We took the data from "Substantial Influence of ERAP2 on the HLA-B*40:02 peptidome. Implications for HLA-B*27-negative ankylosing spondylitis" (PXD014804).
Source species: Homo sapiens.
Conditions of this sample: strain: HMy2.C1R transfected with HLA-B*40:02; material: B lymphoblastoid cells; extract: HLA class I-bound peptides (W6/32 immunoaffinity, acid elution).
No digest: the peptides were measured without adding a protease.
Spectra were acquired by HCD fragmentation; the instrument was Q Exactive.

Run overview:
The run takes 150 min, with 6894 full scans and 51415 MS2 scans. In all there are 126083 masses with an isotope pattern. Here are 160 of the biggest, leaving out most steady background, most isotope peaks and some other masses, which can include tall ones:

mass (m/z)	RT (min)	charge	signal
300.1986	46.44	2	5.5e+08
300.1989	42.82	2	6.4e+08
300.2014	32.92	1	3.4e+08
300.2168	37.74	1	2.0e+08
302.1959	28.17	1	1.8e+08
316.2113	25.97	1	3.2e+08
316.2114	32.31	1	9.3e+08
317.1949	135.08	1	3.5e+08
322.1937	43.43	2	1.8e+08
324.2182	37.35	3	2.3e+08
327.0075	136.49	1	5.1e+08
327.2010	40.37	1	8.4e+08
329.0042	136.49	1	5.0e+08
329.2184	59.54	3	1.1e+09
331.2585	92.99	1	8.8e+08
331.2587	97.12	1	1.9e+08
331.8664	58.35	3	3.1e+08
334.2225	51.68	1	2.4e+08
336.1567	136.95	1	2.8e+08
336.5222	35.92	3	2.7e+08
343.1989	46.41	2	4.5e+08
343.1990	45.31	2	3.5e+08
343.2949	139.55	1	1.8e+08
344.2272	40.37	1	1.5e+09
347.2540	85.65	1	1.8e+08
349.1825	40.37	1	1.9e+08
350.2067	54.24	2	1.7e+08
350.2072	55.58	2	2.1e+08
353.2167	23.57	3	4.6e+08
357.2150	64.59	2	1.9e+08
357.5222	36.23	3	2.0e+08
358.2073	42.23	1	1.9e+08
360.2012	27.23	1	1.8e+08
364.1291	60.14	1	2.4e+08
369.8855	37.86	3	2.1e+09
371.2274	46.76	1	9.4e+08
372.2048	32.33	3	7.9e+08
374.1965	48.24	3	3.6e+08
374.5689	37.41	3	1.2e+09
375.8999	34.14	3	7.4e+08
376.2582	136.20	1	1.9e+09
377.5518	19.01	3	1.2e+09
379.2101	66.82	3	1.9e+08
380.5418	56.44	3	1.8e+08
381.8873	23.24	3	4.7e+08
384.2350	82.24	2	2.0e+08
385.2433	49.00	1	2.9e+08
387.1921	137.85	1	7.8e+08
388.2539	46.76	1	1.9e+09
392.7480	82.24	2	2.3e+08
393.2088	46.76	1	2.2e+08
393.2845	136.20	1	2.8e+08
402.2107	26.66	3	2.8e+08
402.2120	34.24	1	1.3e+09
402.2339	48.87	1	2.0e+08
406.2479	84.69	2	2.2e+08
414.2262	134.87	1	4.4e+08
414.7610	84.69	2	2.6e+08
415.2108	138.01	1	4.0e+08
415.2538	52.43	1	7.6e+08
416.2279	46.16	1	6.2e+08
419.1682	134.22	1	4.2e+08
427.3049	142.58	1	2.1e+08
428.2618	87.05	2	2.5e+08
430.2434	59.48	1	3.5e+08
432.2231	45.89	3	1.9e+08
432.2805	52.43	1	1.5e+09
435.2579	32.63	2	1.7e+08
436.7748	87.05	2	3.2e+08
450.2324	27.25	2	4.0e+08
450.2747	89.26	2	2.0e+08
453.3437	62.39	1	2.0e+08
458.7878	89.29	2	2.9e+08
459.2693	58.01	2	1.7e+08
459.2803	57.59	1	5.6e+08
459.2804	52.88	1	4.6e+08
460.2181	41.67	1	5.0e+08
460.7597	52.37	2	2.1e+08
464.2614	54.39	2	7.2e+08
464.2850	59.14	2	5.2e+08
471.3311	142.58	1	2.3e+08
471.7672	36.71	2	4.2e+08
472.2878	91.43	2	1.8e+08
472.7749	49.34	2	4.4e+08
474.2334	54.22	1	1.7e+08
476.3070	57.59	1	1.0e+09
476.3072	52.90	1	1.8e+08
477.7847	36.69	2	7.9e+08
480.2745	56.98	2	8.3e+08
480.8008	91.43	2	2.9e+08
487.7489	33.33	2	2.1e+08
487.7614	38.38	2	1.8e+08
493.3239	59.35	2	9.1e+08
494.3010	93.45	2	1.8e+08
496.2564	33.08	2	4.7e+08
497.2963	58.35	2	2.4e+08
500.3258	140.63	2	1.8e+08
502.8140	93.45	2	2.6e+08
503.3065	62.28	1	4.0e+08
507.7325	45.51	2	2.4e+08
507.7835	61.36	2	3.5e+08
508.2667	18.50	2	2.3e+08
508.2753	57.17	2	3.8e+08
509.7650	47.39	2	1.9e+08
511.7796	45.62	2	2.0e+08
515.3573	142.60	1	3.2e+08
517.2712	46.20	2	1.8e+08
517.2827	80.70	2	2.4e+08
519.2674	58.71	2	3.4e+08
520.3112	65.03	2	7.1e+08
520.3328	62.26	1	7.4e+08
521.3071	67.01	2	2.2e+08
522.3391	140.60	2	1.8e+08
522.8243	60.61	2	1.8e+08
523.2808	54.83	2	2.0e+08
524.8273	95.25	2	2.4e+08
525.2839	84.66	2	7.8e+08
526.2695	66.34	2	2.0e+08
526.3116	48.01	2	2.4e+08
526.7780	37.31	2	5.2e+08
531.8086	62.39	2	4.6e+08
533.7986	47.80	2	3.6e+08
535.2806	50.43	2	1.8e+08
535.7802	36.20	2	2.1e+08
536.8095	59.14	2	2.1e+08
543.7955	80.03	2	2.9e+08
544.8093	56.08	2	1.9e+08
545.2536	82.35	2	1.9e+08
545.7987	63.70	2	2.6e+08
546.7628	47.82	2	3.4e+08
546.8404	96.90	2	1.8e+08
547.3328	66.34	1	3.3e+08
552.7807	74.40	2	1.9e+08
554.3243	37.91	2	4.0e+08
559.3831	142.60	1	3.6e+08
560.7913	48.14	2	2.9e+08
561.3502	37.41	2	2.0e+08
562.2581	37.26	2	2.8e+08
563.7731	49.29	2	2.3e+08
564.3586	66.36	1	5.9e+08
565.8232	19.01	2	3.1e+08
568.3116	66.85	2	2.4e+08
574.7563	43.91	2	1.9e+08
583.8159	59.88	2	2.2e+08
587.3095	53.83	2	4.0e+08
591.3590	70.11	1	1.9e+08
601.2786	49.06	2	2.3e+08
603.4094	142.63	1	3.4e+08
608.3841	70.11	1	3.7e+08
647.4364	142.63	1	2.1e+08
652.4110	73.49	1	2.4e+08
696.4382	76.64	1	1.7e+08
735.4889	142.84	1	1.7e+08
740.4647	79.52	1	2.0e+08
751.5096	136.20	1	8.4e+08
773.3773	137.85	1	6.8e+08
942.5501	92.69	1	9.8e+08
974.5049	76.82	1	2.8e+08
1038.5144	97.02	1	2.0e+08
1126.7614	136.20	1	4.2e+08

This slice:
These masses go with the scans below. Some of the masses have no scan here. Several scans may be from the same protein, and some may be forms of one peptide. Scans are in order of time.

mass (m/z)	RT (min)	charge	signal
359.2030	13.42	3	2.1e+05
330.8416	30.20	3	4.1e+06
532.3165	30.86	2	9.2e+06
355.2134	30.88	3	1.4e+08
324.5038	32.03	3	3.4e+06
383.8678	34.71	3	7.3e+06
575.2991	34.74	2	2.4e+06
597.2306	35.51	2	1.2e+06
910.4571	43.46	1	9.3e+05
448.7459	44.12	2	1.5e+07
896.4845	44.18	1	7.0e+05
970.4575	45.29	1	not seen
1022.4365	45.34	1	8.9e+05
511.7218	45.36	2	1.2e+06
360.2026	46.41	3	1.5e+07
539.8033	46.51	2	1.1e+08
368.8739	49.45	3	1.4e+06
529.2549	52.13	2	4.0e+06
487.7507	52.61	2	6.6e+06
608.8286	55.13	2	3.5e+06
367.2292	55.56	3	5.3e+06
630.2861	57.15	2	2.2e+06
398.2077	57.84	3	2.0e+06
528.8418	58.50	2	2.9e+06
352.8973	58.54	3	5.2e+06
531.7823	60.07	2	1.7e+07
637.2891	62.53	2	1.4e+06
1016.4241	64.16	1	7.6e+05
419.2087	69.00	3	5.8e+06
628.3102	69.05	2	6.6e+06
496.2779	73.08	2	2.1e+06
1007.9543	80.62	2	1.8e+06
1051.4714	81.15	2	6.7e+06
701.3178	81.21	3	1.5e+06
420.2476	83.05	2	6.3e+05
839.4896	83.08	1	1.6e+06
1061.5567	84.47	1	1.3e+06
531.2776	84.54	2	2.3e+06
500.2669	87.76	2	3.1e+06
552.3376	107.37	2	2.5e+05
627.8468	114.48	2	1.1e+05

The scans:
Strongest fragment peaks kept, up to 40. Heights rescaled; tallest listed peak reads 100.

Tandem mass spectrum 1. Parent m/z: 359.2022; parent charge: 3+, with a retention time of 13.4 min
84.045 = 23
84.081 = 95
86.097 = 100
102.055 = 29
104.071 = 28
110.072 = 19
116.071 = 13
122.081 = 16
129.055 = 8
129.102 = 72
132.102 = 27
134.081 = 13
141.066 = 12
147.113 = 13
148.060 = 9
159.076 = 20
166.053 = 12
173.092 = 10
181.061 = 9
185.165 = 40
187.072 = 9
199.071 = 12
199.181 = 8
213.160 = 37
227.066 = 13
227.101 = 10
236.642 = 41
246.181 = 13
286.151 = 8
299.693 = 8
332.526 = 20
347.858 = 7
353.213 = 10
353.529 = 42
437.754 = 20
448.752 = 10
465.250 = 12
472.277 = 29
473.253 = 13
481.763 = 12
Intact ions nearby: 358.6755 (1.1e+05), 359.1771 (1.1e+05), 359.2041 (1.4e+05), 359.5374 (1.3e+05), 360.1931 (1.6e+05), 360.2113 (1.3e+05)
Marked peaks: {"y1": 132.102, "y8-H2O²⁺": 465.250, "p-NH3³⁺": 353.529, "E-H2O immonium": 84.045, "K-NH3 immonium": 84.081, "L/I immonium": 86.097, "E immonium": 102.055}
Ranked matches:
* KEEEATKKL (weak, 40%)
* TGGSVDIISVK (very weak, 10%)

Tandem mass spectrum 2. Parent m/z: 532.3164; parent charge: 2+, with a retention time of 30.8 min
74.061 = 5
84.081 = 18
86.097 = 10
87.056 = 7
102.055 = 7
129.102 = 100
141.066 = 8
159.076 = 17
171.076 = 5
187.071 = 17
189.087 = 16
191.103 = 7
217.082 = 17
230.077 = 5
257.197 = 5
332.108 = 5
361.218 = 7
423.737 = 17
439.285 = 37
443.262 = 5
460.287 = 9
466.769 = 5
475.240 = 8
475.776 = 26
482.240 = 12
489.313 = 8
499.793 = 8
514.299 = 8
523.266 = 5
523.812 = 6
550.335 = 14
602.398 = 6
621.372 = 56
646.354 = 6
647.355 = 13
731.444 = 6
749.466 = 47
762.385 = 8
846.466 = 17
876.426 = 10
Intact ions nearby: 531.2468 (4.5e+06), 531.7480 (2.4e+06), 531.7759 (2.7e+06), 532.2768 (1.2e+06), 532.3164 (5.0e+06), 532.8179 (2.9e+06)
Marked peaks: {"y4": 550.335, "y5": 621.372, "y6": 749.466, "y7²⁺": 439.285, "b2": 187.071, "b4": 443.262, "b5": 514.299, "b8²⁺": 466.769, "a2": 159.076, "K-NH3 immonium": 84.081, "L/I immonium": 86.097, "E immonium": 102.055}
Ranked matches:
* GEKKAYVRL (very strong, 99%)

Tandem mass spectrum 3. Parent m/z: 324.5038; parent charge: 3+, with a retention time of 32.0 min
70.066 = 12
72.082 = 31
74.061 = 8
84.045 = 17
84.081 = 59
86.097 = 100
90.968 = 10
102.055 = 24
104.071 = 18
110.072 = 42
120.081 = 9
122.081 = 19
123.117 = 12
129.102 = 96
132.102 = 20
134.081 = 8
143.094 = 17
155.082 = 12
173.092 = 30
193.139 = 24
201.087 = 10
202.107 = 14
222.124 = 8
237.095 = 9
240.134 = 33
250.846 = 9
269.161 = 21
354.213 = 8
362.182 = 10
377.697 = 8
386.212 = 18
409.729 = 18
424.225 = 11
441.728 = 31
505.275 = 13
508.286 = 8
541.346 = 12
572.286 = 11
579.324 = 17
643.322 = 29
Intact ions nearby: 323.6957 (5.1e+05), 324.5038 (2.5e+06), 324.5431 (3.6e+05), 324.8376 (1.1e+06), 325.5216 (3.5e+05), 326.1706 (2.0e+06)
Marked peaks: {"y1": 132.102, "y2": 269.161, "y5": 572.286, "y6": 643.322, "y7²⁺": 386.212, "b2": 201.087, "y5-CH4SO": 508.286, "y6-CH4SO": 579.324, "y7-CH4SO²⁺": 354.213, "y7-NH3²⁺": 377.697, "y8-H2O²⁺": 441.728, "a2": 173.092, "V immonium": 72.082, "E-H2O immonium": 84.045, "K-NH3 immonium": 84.081, "L/I immonium": 86.097, "E immonium": 102.055, "H immonium": 110.072}
Ranked matches:
* AEKAGM(ox)VHL (very strong, 99%)

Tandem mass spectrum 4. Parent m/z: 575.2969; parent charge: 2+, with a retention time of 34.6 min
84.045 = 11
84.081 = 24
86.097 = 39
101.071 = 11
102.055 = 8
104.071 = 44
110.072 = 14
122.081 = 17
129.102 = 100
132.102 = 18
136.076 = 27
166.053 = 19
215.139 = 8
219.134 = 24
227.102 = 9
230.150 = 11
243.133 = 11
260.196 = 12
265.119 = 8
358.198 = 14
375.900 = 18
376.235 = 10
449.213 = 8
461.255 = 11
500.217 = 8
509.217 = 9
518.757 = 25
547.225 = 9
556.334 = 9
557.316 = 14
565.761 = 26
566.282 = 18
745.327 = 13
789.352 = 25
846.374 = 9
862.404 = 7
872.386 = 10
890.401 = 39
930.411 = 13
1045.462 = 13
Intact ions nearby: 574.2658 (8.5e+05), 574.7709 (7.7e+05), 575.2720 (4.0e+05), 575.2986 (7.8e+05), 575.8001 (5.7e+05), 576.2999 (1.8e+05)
Marked peaks: {"y1": 132.102, "y2": 260.196, "b3": 449.213, "b6": 789.352, "b7": 890.401, "b7-H2O": 872.386, "a2": 265.119, "a7": 862.404, "E-H2O immonium": 84.045, "K-NH3 immonium": 84.081, "L/I immonium": 86.097, "E immonium": 102.055, "Y immonium": 136.076}
Ranked matches:
* YERPNETKI (very strong, 99%)

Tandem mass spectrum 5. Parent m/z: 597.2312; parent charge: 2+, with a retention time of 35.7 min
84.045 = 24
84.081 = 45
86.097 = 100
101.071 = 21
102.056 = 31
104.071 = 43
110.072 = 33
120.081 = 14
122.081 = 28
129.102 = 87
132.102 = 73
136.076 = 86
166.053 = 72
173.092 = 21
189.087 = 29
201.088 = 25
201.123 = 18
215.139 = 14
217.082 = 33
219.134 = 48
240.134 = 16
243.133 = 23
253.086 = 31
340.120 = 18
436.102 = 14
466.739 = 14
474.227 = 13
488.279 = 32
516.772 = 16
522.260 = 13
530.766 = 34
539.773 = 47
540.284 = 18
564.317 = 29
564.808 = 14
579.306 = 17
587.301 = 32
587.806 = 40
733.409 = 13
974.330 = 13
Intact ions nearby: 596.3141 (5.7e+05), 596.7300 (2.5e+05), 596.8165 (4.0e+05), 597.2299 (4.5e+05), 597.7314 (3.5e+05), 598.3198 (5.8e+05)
Marked peaks: {"y1": 166.053, "y2": 253.086, "y3": 340.120, "y1-CH4SO": 102.056, "y2-CH4SO": 189.087, "Q-NH3 immonium": 84.045, "Q immonium": 101.071, "Y immonium": 136.076}
Ranked matches:
* GGYGGGYGGQSSM(ox) (weak, 60%)

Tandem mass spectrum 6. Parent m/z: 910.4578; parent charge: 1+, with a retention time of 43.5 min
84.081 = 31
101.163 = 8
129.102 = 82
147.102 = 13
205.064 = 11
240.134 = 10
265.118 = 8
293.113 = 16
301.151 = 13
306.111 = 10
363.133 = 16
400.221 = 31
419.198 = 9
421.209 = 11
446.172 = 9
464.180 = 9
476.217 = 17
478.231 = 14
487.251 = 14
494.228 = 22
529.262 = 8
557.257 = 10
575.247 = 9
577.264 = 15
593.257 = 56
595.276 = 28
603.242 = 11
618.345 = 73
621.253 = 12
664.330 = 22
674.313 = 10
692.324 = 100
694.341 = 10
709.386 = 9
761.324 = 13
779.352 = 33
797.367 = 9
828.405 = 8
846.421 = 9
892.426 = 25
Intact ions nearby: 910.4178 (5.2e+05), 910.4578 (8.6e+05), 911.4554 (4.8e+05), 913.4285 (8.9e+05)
Marked peaks: {"y6": 618.345, "b2": 293.113, "b3": 421.209, "b4": 478.231, "b5": 593.257, "b6": 692.324, "b7": 779.352, "b5-H2O": 575.247, "b6-H2O": 674.313, "a2": 265.118, "a6": 664.330, "int(KGD)": 301.151, "int(KGDV)": 400.221, "K-NH3 immonium": 84.081}
Ranked matches:
* YEKGDVSL (strong, 90%)
Apparently also in the isolation window: SEVTGM(ox)GTL/1 at m/z 910.42, with y5 494.228, y6 595.276, b6 621.253, y7 694.341

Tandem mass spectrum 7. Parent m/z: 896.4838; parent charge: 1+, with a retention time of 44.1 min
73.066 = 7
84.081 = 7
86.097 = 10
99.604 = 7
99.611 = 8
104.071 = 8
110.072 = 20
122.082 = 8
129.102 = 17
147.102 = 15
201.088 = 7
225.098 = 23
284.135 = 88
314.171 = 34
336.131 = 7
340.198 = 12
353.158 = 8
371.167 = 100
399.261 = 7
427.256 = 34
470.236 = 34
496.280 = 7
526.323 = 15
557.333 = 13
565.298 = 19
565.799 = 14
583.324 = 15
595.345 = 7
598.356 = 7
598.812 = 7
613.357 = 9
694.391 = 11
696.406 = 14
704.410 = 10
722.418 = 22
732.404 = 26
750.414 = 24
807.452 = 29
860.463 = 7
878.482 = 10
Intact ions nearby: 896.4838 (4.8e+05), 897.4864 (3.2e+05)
Marked peaks: {"y3": 284.135, "y4": 371.167, "y5": 470.236, "y6": 583.324, "y7": 696.406, "b2": 201.088, "b3": 314.171, "b4": 427.256, "b5": 526.323, "b6": 613.357, "b7": 750.414, "y4-H2O": 353.158, "b6-H2O": 595.345, "b7-H2O": 732.404, "a4": 399.261, "a7": 722.418, "int(SH)": 225.098, "L/I immonium": 86.097, "H immonium": 110.072}
Ranked matches:
* AELLVSHGA (very strong, 99%)

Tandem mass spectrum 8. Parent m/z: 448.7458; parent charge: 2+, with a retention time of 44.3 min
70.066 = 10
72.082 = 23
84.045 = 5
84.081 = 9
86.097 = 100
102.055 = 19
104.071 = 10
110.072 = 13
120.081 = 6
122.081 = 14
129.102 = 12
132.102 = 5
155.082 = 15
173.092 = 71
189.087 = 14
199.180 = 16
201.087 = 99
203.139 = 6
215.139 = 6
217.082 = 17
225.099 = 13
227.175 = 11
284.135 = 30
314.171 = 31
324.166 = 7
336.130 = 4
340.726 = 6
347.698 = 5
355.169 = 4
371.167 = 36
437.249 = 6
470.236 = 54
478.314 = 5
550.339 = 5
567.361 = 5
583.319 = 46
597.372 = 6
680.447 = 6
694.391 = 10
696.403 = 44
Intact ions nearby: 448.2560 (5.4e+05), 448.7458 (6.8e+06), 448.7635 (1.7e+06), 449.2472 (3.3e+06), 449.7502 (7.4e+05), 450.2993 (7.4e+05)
The same neutral mass as scan 7, at another charge and at about the same time. Shared peaks include that scan's b2, b3, y3, y4, y5, y6 and y7.
Marked peaks: {"y3": 284.135, "y4": 371.167, "y5": 470.236, "y6": 583.319, "y7": 696.403, "b2": 201.087, "b3": 314.171, "a2": 173.092, "int(LL-CO)": 199.180, "int(SH)": 225.099, "int(LL)": 227.175, "int(VSH)": 324.166, "int(LVSH)": 437.249, "V immonium": 72.082, "E-H2O immonium": 84.045, "L/I immonium": 86.097, "E immonium": 102.055, "H immonium": 110.072}
Ranked matches:
* AELLVSHGA (very strong, 99%)

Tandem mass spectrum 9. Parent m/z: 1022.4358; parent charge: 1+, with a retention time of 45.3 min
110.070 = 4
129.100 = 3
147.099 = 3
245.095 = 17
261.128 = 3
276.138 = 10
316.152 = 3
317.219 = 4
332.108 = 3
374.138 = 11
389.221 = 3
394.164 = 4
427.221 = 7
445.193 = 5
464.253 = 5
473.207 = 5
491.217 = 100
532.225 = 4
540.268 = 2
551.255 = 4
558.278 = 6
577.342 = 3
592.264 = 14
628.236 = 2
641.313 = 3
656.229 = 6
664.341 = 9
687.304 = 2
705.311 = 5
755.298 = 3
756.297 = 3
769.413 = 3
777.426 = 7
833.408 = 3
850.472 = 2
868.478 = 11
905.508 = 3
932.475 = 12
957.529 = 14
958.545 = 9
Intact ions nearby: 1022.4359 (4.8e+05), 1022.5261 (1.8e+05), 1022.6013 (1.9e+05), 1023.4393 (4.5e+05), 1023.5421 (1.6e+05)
Marked peaks: {"y3": 394.164, "y4": 491.217, "y5": 592.264, "b3": 332.108, "b5": 532.225, "y4-CH4SO": 427.221, "y4-H2O": 473.207, "int(PM(ox))": 245.095, "int(DVT)": 316.152, "int(PM(ox)E)": 374.138, "int(EDVT)": 445.193}
Ranked matches:
* SEDVTPM(ox)EV (strong, 90%)

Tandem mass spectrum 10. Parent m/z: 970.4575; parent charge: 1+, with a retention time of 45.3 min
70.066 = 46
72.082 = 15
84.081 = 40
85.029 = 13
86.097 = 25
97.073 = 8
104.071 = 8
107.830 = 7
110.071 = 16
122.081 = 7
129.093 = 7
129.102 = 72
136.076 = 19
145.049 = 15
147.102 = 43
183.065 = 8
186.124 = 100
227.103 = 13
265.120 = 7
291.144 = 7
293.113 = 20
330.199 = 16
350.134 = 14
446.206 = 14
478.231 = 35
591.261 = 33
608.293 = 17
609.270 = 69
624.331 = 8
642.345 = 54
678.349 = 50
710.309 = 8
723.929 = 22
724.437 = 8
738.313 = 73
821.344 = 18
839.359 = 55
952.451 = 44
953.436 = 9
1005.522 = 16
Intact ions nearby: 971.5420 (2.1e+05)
Marked peaks: {"y6": 678.349, "b2": 293.113, "b3": 350.134, "b4": 478.231, "b5": 609.270, "b6": 738.313, "b7": 839.359, "b5-H2O": 591.261, "b7-H2O": 821.344, "a2": 265.120, "p-H2O": 952.451, "p-NH3": 953.436, "int(GK)": 186.124, "int(EGKM)": 446.206, "K-NH3 immonium": 84.081, "L/I immonium": 86.097, "Y immonium": 136.076}
Ranked matches:
* YEGKMETL (very strong, 99%)

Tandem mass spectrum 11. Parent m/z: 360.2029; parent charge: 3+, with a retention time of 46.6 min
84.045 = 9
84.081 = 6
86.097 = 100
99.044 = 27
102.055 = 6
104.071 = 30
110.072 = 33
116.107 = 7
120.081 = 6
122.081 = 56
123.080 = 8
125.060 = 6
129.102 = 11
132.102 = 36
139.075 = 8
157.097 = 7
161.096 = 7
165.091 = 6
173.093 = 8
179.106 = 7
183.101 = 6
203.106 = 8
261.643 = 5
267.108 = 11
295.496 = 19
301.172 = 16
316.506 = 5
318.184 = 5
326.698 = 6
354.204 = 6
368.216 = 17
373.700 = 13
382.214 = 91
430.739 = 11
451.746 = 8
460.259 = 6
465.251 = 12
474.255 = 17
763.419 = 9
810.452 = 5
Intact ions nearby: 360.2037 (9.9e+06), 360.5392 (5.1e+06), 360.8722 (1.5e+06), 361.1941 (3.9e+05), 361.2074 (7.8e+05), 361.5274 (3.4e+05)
Marked peaks: {"y1": 132.102, "b2": 267.108, "b4²⁺": 261.643, "b5²⁺": 318.184, "b6": 763.419, "b6²⁺": 382.214, "b7²⁺": 430.739, "b8²⁺": 474.255, "b6-NH3²⁺": 373.700, "b8-H2O²⁺": 465.251, "p-H2O³⁺": 354.204, "E-H2O immonium": 84.045, "L/I immonium": 86.097, "E immonium": 102.055, "H immonium": 110.072}
Ranked matches:
* HEVRIQPSL (strong, 90%)

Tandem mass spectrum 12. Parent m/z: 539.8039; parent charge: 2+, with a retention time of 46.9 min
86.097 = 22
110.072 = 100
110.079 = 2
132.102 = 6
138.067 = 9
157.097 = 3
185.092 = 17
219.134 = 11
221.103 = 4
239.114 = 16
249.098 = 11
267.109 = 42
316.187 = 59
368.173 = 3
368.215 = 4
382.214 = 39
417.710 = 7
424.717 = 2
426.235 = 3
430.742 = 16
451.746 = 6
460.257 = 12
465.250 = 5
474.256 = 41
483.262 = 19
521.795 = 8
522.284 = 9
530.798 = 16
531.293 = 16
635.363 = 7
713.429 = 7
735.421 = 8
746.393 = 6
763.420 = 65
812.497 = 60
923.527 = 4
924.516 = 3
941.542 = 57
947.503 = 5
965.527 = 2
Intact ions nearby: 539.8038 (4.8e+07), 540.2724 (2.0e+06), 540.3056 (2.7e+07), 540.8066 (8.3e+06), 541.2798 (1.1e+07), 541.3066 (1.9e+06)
Same neutral mass as scan 11, in a different charge state and at about the same time. Recurring here: that scan's b2, b6, b6²⁺, b7²⁺, b8²⁺ and y1.
Marked peaks: {"y1": 132.102, "y2": 219.134, "y3": 316.187, "y6": 713.429, "y7": 812.497, "y8": 941.542, "b2": 267.109, "b5": 635.363, "b6": 763.420, "b6²⁺": 382.214, "b7²⁺": 430.742, "b8": 947.503, "b8²⁺": 474.256, "y4-H2O": 426.235, "y8-H2O": 923.527, "y8-NH3": 924.516, "b2-H2O": 249.098, "b6-NH3": 746.393, "b8-H2O²⁺": 465.250, "a2": 239.114, "a6": 735.421, "p-H2O²⁺": 530.798, "p-NH3²⁺": 531.293, "int(PS-CO)": 157.097, "int(PS)": 185.092, "L/I immonium": 86.097, "H immonium": 110.072}
Ranked matches:
* HEVRIQPSL (very strong, 99%)

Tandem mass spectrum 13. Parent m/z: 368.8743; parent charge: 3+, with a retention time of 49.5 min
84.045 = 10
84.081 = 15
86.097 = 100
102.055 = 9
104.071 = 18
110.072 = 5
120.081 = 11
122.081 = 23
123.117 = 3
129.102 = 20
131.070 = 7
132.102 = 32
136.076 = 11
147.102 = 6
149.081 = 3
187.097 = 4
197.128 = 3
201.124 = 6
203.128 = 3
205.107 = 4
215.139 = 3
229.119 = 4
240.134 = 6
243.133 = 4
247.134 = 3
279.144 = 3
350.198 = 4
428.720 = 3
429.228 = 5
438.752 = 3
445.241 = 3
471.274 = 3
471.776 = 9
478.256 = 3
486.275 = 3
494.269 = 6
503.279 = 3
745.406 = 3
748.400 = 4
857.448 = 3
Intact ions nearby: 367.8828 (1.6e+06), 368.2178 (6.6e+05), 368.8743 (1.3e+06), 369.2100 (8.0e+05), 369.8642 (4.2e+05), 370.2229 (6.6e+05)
Marked peaks: {"y1": 132.102, "y6": 748.400, "y7²⁺": 438.752, "y8²⁺": 503.279, "b2": 229.119, "y2-H2O": 215.139, "y8-H2O²⁺": 494.269, "b8-H2O²⁺": 478.256, "a2": 201.124, "E-H2O immonium": 84.045, "K-NH3 immonium": 84.081, "L/I immonium": 86.097, "E immonium": 102.055}
Ranked matches:
* VEKEMRVTL (very strong, 99%)

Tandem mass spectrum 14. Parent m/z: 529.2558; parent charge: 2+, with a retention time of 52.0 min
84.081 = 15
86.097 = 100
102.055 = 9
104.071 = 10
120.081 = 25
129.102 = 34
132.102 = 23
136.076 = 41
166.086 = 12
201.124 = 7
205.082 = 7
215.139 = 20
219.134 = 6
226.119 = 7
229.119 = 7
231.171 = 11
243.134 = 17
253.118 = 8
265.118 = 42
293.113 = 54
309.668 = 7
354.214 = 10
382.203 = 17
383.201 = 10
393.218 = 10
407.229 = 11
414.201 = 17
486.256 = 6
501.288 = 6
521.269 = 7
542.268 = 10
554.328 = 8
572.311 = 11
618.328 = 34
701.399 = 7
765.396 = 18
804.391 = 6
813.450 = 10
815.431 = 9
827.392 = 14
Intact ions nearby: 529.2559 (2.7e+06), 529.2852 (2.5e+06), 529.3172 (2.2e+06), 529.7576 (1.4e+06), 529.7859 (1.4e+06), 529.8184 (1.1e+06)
Marked peaks: {"y2": 265.118, "y3": 393.218, "y4": 521.269, "y5": 618.328, "y5²⁺": 309.668, "y6": 765.396, "y6²⁺": 383.201, "b2": 293.113, "y2-CH4SO": 201.124, "y5-CH4SO": 554.328, "y6-CH4SO": 701.399, "int(PQK)": 354.214, "K-NH3 immonium": 84.081, "E immonium": 102.055, "F immonium": 120.081, "Y immonium": 136.076}
Ranked matches:
* YEFPQKM(ox)V (very strong, 99%)

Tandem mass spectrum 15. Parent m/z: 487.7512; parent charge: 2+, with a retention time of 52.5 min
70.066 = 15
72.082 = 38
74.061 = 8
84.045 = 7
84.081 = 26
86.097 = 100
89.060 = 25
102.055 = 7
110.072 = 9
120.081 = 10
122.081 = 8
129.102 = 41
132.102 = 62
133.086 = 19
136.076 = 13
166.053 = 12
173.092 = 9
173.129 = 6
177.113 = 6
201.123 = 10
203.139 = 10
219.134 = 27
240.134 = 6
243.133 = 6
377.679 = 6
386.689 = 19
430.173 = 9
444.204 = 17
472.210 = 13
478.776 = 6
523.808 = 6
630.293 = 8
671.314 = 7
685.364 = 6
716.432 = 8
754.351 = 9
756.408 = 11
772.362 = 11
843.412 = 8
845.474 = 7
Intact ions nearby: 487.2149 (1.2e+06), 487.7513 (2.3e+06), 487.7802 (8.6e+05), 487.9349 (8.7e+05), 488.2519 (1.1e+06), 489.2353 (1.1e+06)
Marked peaks: {"y1": 132.102, "y2": 203.139, "b3": 430.173, "b5": 671.314, "b6": 772.362, "b6²⁺": 386.689, "b6-H2O": 754.351, "b6-H2O²⁺": 377.679, "int(TA)": 173.092, "T immonium": 74.061, "E-H2O immonium": 84.045, "L/I immonium": 86.097, "E immonium": 102.055, "H immonium": 110.072, "Y immonium": 136.076}
Ranked matches:
* YEHIQTAL (strong, 95%)

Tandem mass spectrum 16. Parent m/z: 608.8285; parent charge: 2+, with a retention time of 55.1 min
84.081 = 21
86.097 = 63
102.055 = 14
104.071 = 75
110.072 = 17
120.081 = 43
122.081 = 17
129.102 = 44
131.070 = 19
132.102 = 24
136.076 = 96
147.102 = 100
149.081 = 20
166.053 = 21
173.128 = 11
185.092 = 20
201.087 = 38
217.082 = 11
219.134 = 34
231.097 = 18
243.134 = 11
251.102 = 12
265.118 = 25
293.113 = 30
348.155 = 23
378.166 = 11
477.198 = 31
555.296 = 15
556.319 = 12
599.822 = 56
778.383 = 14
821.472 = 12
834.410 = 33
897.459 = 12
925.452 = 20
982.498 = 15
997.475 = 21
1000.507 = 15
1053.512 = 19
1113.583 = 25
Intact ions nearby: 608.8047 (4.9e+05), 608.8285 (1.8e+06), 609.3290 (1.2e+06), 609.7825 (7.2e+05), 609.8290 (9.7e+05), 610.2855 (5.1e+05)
Marked peaks: {"b9": 1000.507, "b9-H2O": 982.498, "p-H2O²⁺": 599.822, "L/I immonium": 86.097, "E immonium": 102.055}
Ranked matches:
* REILQSDGTVV (weak, 55%)
* KEEAWVIGSVV (very weak, 5%)

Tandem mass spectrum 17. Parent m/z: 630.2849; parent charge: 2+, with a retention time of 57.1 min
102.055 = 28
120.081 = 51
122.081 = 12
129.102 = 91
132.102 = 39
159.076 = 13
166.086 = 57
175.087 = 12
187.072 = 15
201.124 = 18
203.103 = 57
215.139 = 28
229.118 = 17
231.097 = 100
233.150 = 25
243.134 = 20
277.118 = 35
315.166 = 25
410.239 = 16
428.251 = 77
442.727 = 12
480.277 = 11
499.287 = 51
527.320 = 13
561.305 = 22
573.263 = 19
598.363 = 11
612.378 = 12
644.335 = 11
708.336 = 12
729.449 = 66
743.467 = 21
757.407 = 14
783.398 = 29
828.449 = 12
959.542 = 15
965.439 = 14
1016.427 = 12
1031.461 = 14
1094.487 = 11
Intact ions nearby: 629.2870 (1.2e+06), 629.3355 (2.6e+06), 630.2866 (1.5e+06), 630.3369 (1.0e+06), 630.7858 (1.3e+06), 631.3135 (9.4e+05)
Marked peaks: {"y1": 166.086, "b2": 187.072, "b3": 315.166, "b5": 561.305, "b6": 708.336, "b8": 965.439, "b9": 1094.487, "y2-H2O": 277.118, "a2": 159.076, "E immonium": 102.055, "F immonium": 120.081}
Ranked matches:
* GEKFVM(ox)QEEF (very strong, 99%)

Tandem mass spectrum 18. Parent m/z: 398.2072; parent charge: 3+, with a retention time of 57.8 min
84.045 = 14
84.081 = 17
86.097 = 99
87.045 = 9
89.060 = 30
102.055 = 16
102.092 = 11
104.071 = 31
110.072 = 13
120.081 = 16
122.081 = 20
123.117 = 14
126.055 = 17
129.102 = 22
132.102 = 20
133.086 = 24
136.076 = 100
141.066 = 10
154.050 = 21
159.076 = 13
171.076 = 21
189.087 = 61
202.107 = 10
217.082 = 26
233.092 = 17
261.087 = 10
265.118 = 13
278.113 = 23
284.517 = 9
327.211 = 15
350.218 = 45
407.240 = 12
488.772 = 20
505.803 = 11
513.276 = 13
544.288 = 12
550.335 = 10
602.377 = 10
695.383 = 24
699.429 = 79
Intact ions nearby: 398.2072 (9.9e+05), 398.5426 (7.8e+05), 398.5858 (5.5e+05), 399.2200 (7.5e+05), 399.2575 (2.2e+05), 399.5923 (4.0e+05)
Marked peaks: {"y1": 132.102, "y4": 602.377, "y5": 699.429, "y5²⁺": 350.218, "y6²⁺": 407.240, "y7²⁺": 488.772, "b2": 217.082, "y8-H2O²⁺": 544.288, "a2": 189.087, "int(YN)": 278.113, "E-H2O immonium": 84.045, "K-NH3 immonium": 84.081, "L/I immonium": 86.097, "E immonium": 102.055, "Y immonium": 136.076}
Ranked matches:
* SEYNPWRKL (very strong, 99%)

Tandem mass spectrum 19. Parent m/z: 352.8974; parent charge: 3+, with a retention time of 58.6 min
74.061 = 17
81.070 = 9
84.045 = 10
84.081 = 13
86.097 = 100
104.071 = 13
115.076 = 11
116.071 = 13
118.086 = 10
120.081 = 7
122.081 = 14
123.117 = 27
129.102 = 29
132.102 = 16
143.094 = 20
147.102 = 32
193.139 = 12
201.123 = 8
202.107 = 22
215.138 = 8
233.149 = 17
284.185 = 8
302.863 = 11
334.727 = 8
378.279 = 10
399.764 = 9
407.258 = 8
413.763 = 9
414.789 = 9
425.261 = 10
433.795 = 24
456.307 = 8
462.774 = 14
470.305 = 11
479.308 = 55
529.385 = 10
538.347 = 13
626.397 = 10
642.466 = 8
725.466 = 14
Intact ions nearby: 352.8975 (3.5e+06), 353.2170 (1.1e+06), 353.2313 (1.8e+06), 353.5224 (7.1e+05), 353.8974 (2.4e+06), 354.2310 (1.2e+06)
Marked peaks: {"y1": 132.102, "y2": 233.149, "y7²⁺": 414.789, "y8²⁺": 479.308, "b6": 725.466, "y2-H2O": 215.138, "y8-H2O²⁺": 470.305, "a2": 201.123, "T immonium": 74.061, "E-H2O immonium": 84.045, "K-NH3 immonium": 84.081, "L/I immonium": 86.097}
Ranked matches:
* VERLVKVTL (very strong, 99%)

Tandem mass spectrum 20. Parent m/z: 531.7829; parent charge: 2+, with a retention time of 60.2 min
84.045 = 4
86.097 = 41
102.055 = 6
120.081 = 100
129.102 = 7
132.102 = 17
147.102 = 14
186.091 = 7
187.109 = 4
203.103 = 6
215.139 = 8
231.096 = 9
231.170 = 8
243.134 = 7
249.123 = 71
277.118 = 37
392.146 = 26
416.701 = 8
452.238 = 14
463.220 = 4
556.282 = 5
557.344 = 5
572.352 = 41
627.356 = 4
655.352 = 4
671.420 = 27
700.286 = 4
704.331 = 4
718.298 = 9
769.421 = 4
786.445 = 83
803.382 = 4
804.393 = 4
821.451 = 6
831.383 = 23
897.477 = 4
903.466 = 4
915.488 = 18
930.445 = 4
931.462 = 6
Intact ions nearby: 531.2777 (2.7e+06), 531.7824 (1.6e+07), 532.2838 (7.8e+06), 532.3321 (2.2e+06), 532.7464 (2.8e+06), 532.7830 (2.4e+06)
Marked peaks: {"y1": 132.102, "y2": 231.170, "y5": 572.352, "y6": 671.420, "y7": 786.445, "y8": 915.488, "b2": 277.118, "b3": 392.146, "b6": 704.331, "b7²⁺": 416.701, "b8": 931.462, "y7-NH3": 769.421, "y8-H2O": 897.477, "a2": 249.123, "a8": 903.466, "E-H2O immonium": 84.045, "L/I immonium": 86.097, "E immonium": 102.055, "F immonium": 120.081}
Ranked matches:
* FEDVGRQVL (very strong, 99%)

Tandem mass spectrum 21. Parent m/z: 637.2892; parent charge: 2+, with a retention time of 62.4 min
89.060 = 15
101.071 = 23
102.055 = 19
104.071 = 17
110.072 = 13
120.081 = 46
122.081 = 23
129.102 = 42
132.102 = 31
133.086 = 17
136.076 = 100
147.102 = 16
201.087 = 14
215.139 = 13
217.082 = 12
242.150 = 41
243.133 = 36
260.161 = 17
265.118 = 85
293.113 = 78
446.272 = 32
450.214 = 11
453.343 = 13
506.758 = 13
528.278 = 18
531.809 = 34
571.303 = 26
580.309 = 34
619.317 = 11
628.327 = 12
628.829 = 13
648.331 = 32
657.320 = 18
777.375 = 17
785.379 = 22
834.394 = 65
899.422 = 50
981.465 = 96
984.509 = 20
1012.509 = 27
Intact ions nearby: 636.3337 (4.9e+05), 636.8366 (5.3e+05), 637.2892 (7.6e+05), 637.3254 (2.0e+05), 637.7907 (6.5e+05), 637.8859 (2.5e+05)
Marked peaks: {"y4": 446.272, "y6": 648.331, "y7": 777.375, "y8": 834.394, "y9": 981.465, "b2": 293.113, "a2": 265.118, "int(ES)": 217.082, "E immonium": 102.055, "F immonium": 120.081, "Y immonium": 136.076}
Ranked matches:
* YEFGESDLRSA (very strong, 99%)

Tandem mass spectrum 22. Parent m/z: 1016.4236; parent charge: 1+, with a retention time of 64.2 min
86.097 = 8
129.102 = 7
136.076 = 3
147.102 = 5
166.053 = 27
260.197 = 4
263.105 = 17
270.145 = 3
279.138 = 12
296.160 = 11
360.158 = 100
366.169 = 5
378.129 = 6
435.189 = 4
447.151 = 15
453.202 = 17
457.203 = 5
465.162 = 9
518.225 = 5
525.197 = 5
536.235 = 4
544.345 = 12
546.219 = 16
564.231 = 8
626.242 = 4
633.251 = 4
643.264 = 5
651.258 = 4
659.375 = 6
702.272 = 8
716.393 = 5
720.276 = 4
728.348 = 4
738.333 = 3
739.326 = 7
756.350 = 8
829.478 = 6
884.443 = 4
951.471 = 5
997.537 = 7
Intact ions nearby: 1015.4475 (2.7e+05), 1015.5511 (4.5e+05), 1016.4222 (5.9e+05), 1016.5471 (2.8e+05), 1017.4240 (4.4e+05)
Marked peaks: {"y1": 166.053, "y2": 279.138, "y3": 366.169, "y4": 453.202, "b2": 263.105, "b3": 378.129, "b4": 465.162, "b5": 564.231, "b6": 651.258, "y4-H2O": 435.189, "b4-H2O": 447.151, "b5-H2O": 546.219, "b6-H2O": 633.251, "a5": 536.235, "L/I immonium": 86.097}
Ranked matches:
* DFDSVSSIM(ox) (very strong, 99%)

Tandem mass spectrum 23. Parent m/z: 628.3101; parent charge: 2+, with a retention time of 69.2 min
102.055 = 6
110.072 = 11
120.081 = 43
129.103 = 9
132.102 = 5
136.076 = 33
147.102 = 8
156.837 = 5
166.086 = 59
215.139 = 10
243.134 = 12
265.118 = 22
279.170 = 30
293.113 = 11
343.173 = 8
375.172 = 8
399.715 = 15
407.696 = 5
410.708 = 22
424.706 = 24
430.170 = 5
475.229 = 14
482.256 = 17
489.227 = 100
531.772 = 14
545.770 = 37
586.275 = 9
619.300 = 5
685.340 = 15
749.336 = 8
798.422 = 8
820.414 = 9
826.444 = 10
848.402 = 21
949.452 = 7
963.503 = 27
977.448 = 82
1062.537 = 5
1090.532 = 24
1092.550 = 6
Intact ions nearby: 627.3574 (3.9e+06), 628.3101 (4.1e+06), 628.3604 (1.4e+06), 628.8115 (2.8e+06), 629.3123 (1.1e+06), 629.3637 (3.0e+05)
Marked peaks: {"y1": 166.086, "y2": 279.170, "y6": 826.444, "y7": 963.503, "y7²⁺": 482.256, "y8": 1092.550, "b2": 293.113, "b3": 430.170, "b4": 586.275, "b5": 749.336, "b5²⁺": 375.172, "b6": 848.402, "b6²⁺": 424.706, "b7": 977.448, "b7²⁺": 489.227, "b8": 1090.532, "b8²⁺": 545.770, "a2": 265.118, "a6": 820.414, "a7": 949.452, "a8": 1062.537, "p-H2O²⁺": 619.300, "int(EL-CO)": 215.139, "int(EL)": 243.134, "E immonium": 102.055, "H immonium": 110.072, "F immonium": 120.081, "Y immonium": 136.076}
Ranked matches:
* YEHRYVELF (very strong, 99%)

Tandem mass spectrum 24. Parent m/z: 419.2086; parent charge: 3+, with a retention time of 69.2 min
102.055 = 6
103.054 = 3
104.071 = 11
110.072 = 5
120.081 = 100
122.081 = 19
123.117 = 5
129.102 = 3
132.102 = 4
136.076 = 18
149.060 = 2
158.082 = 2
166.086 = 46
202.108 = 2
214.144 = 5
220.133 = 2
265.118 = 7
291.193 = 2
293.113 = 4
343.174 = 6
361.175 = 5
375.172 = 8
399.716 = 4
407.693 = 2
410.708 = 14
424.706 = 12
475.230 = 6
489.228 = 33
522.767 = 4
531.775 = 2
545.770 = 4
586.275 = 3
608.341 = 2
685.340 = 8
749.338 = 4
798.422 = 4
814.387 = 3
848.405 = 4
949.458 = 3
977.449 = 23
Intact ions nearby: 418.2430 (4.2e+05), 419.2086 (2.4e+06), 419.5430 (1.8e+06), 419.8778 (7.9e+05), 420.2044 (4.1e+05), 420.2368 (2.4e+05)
Same neutral mass as scan 23, in a different charge state and at about the same time. The peaks in common include that scan's b5, b5²⁺, b6, b6²⁺, b7, b7²⁺, b8²⁺ and y1.
Marked peaks: {"y1": 166.086, "b2": 293.113, "b4": 586.275, "b5": 749.338, "b5²⁺": 375.172, "b6": 848.405, "b6²⁺": 424.706, "b7": 977.449, "b7²⁺": 489.228, "b8²⁺": 545.770, "a2": 265.118, "a7": 949.458, "E immonium": 102.055, "H immonium": 110.072, "F immonium": 120.081, "Y immonium": 136.076}
Ranked matches:
* YEHRYVELF (very strong, 99%)

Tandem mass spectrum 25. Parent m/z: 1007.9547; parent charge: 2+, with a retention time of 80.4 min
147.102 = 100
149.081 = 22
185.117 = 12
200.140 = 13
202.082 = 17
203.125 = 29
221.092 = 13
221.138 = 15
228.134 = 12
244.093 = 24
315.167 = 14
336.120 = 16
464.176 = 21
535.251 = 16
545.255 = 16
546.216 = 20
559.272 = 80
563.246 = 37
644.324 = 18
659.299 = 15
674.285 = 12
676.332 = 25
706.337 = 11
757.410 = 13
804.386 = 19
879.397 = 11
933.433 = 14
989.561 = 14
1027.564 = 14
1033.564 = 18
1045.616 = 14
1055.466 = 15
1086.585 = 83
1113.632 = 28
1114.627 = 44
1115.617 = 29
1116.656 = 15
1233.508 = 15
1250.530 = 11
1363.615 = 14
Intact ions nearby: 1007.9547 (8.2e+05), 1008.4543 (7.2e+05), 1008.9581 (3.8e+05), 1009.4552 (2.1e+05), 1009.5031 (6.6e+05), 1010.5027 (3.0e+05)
Marked peaks: {"b2": 221.092, "b3": 336.120, "b4": 464.176, "b5": 563.246, "b6": 676.332, "b7": 804.386, "b8": 933.433, "b5-NH3": 546.216, "b6-NH3": 659.299, "a5": 535.251}
Ranked matches:
* GYDQVLQENSSDFQSNIA (strong, 90%)

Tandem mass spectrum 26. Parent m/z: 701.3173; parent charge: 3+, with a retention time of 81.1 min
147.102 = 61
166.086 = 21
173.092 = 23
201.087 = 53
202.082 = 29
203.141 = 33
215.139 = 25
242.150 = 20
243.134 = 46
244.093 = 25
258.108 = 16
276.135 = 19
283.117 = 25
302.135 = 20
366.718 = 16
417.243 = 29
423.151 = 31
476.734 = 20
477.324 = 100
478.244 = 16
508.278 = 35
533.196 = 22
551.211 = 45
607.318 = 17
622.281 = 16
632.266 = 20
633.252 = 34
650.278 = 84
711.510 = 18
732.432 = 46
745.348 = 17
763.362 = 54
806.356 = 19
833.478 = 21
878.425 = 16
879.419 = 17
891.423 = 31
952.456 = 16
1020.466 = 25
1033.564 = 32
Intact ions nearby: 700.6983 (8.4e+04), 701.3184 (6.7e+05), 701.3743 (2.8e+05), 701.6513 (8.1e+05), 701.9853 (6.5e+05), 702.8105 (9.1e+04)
Relative to scan 25, this peptide measures about 87.04 Da heavier. Shifted by that mass: scan 25's b3 to 423.151 (b4 here), b4 to 551.211 (b5 here), b5 to 650.278 (b6 here), b6 to 763.362 (b7 here), b7 to 891.423 (b8 here).
Marked peaks: {"y2": 203.141, "b4": 423.151, "b5": 551.211, "b6": 650.278, "b7": 763.362, "b8": 891.423, "b9": 1020.466, "b5-H2O": 533.196, "b6-H2O": 632.266, "b6-NH3": 633.252, "b7-H2O": 745.348, "a6": 622.281}
Ranked matches:
* SGYDQVLQENSSDFQSNIA (strong, 90%)

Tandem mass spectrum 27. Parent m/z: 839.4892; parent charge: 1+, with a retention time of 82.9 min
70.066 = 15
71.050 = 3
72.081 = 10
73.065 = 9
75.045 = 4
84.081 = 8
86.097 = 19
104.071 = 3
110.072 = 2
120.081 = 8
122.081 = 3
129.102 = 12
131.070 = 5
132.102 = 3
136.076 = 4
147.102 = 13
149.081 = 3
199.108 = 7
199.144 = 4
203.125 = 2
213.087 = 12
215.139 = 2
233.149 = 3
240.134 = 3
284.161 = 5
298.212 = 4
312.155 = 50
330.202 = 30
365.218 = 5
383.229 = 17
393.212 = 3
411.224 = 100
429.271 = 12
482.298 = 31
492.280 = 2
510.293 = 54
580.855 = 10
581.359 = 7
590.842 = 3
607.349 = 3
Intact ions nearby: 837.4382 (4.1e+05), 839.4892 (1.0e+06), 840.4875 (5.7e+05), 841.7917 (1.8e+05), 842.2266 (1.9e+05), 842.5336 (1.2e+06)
Marked peaks: {"y1": 132.102, "y2": 233.149, "y3": 330.202, "y4": 429.271, "b2": 213.087, "b3": 312.155, "b4": 411.224, "b5": 510.293, "b6": 607.349, "y2-H2O": 215.139, "b4-H2O": 393.212, "b5-H2O": 492.280, "a3": 284.161, "a4": 383.229, "a5": 482.298, "int(PT)": 199.108, "int(VV)": 199.144, "int(VVV)": 298.212, "P immonium": 70.066, "V immonium": 72.081, "L/I immonium": 86.097}
Ranked matches:
* PDVVVPTL (strong, 95%)

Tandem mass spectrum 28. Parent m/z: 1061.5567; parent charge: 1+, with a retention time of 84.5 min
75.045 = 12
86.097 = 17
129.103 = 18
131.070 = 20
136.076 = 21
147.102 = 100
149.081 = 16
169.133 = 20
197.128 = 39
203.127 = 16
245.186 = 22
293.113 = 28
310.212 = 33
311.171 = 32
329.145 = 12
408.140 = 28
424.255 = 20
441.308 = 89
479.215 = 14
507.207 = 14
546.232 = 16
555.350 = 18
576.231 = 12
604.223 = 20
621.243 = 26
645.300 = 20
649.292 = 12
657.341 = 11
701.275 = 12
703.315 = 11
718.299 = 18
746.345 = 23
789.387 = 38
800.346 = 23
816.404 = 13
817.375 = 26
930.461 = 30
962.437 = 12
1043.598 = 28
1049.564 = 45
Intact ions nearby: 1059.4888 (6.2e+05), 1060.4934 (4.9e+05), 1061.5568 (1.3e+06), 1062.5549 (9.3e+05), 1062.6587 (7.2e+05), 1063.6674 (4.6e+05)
Marked peaks: {"y2": 245.186, "y4": 441.308, "y5": 555.350, "b2": 293.113, "b3": 408.140, "b4": 507.207, "b5": 621.243, "b6": 718.299, "b7": 817.375, "b8": 930.461, "b5-NH3": 604.223, "b6-NH3": 701.275, "b7-NH3": 800.346, "a4": 479.215, "int(PVL)": 310.212, "int(VNP)": 311.171, "int(DVN)": 329.145, "int(NPVL)": 424.255, "L/I immonium": 86.097, "Y immonium": 136.076}
Ranked matches:
* YEDVNPVLL (very strong, 99%)

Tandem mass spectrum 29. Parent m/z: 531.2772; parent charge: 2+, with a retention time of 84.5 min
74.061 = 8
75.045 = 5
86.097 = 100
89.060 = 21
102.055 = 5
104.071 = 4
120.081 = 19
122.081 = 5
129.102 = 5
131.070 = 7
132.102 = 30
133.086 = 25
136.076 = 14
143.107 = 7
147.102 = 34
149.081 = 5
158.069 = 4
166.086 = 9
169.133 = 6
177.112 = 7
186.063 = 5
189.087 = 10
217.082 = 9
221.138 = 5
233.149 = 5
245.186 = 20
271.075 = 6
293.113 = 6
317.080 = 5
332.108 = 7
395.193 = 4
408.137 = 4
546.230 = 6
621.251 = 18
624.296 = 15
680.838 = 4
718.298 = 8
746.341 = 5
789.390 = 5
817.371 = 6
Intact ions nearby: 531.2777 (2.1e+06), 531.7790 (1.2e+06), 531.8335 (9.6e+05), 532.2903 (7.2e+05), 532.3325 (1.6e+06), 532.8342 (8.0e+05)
Same neutral mass as scan 28, at another charge and at about the same time. Shared peaks include scan 28's b2, b3, b5, b6, b7 and y2.
Marked peaks: {"y1": 132.102, "y2": 245.186, "b2": 293.113, "b3": 408.137, "b5": 621.251, "b6": 718.298, "b7": 817.371, "L/I immonium": 86.097, "E immonium": 102.055, "Y immonium": 136.076}
Ranked matches:
* YEDVNPVLL (very strong, 99%)

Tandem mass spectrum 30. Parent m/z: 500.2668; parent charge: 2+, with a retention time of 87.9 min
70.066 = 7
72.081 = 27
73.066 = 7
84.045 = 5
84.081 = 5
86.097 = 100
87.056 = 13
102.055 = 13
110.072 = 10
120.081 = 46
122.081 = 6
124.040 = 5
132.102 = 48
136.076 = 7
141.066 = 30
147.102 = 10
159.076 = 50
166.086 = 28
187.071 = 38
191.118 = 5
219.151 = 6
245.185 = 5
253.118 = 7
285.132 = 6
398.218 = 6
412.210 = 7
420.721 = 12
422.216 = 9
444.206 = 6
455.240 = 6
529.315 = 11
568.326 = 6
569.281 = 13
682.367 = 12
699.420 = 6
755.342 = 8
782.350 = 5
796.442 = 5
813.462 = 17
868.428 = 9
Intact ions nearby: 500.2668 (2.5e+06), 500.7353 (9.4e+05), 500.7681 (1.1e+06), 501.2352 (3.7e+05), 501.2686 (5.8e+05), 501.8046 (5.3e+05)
Marked peaks: {"y1": 132.102, "y2": 245.185, "y4": 529.315, "y6": 699.420, "y7": 813.462, "b2": 187.071, "b7": 755.342, "b8": 868.428, "y7-NH3": 796.442, "a2": 159.076, "int(HF)": 285.132, "int(IHF)": 398.218, "int(NGIH)": 422.216, "int(GIHF)": 455.240, "E-H2O immonium": 84.045, "L/I immonium": 86.097, "N immonium": 87.056, "E immonium": 102.055, "H immonium": 110.072, "F immonium": 120.081}
Ranked matches:
* GENGIHFLL (very strong, 99%)

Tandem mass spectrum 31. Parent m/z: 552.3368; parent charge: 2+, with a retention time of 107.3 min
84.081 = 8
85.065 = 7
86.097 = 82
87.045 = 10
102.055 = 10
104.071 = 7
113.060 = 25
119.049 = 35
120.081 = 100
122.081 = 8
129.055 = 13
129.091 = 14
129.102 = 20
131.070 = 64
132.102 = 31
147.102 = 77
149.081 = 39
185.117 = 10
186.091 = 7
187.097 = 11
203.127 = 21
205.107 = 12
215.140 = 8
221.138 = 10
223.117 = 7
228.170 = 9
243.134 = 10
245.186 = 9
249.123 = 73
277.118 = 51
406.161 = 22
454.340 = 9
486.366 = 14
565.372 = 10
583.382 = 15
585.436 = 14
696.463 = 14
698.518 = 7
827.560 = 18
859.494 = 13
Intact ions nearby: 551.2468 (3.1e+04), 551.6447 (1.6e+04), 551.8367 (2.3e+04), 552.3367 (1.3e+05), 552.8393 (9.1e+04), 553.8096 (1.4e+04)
Marked peaks: {"y1": 132.102, "y2": 245.186, "y4": 486.366, "y5": 585.436, "y6": 698.518, "y7": 827.560, "b2": 277.118, "b3": 406.161, "b7": 859.494, "a2": 249.123, "int(EI-CO)": 215.140, "int(VK)": 228.170, "int(EI)": 243.134, "int(IVKL)": 454.340, "K-NH3 immonium": 84.081, "L/I immonium": 86.097, "E immonium": 102.055, "F immonium": 120.081}
Ranked matches:
* FEEIVKLLL (very strong, 99%)

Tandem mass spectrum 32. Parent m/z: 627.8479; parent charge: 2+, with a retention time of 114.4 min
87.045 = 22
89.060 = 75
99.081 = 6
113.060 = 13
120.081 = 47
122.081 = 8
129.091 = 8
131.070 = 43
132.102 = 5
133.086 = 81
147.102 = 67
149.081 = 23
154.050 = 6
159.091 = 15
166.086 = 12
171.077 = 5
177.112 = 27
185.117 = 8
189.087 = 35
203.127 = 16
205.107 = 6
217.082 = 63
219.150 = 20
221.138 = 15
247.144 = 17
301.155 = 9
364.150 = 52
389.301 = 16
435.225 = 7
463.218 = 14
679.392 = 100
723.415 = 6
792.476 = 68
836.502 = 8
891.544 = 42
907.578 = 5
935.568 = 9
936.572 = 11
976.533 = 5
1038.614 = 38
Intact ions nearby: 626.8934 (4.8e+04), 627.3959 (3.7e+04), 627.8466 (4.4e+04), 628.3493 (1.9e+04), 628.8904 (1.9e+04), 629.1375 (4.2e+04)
Marked peaks: {"y1": 166.086, "y5": 679.392, "y6": 792.476, "y7": 891.544, "y8": 1038.614, "b2": 217.082, "b3": 364.150, "b4": 463.218, "b8": 976.533, "a2": 189.087, "a4": 435.225, "int(FV-CO)": 219.150, "int(FV)": 247.144, "F immonium": 120.081}
Ranked matches:
* SEFVLPRFIF (very strong, 99%)

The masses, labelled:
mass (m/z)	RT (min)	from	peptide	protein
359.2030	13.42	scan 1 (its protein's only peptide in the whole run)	KEEEATKKL (only a guess)	HAUS3, if the peptide is right (rests on one peptide)
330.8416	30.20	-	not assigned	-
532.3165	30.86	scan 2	GEKKAYVRL	RPL23A
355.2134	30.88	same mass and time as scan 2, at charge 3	GEKKAYVRL	RPL23A
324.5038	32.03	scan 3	AEKAGM(ox)VHL	OMA1
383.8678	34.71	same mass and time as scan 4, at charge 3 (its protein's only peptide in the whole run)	YERPNETKI	CKAP2L (rests on one peptide)
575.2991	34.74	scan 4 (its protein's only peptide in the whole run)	YERPNETKI	CKAP2L (rests on one peptide)
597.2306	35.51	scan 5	GGYGGGYGGQSSM(ox) (uncertain)	HNRNPH1 (or a close relative), if the peptide is right
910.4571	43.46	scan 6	YEKGDVSL	FBXO46
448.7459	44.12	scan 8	AELLVSHGA	PPP1R16B
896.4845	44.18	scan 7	AELLVSHGA	PPP1R16B
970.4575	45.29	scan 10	YEGKMETL	CBL
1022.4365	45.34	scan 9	SEDVTPM(ox)EV	NFAT5
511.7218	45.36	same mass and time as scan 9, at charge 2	SEDVTPM(ox)EV	NFAT5
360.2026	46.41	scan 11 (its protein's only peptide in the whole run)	HEVRIQPSL	FBXO38 (rests on one peptide)
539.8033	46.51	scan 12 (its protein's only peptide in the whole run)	HEVRIQPSL	FBXO38 (rests on one peptide)
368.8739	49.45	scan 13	VEKEMRVTL	DYNC1H1
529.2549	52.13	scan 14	YEFPQKM(ox)V	UBR3
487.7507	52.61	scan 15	YEHIQTAL	PMPCA
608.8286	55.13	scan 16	REILQSDGTVV (uncertain)	NFAT5, if the peptide is right
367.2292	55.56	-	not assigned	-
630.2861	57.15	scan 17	GEKFVM(ox)QEEF	PDIA3
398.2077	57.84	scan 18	SEYNPWRKL	UBR3
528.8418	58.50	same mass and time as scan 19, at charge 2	VERLVKVTL	XPO6
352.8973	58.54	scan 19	VERLVKVTL	XPO6
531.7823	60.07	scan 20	FEDVGRQVL	PMPCA
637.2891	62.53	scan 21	YEFGESDLRSA	DYNC1H1
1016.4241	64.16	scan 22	DFDSVSSIM(ox)	EIF3K
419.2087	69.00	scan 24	YEHRYVELF	HNRNPH1
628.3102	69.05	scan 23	YEHRYVELF	HNRNPH1
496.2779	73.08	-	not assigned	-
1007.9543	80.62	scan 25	GYDQVLQENSSDFQSNIA	HNRNPH1
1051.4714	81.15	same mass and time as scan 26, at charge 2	SGYDQVLQENSSDFQSNIA	HNRNPH1
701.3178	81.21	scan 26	SGYDQVLQENSSDFQSNIA	HNRNPH1
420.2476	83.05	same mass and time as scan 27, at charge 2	PDVVVPTL	DYNC1H1
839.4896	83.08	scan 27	PDVVVPTL	DYNC1H1
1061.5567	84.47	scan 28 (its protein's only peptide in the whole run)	YEDVNPVLL	MINPP1 (rests on one peptide)
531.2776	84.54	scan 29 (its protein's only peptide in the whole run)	YEDVNPVLL	MINPP1 (rests on one peptide)
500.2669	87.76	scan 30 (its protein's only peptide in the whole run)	GENGIHFLL	GRSF1 (rests on one peptide)
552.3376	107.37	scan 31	FEEIVKLLL	PPP1R16B
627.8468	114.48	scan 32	SEFVLPRFIF	UBR3

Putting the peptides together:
- Scans 7, 8 and 31: 2 peptides of Protein phosphatase 1 regulatory inhibitor subunit 16B (PPP1R16B, Q96T49). These scans cover residues 113-121 and 278-286 of its 567 residues.
- Scans 13, 21 and 27: 3 peptides of Cytoplasmic dynein 1 heavy chain 1 (DYNC1H1, Q14204). These scans cover residues 1705-1713, 2565-2572 and 4205-4215 of its 4646 residues.
- Scans 14, 18 and 32: 3 peptides of E3 ubiquitin-protein ligase UBR3 (UBR3, Q6ZT12). These scans cover residues 206-215, 392-399 and 1502-1510 of its 1888 residues.
- Scans 15 and 20: 2 peptides of Mitochondrial-processing peptidase subunit alpha (PMPCA, Q10713). These scans cover residues 446-454 and 503-510 of its 525 residues.
- Scans 23, 24, 25 and 26: 3 peptides of Heterogeneous nuclear ribonucleoprotein H (HNRNPH1, P31943). These scans cover residues 372-380 and 431-449 of its 449 residues. Scan 5 may belong here too.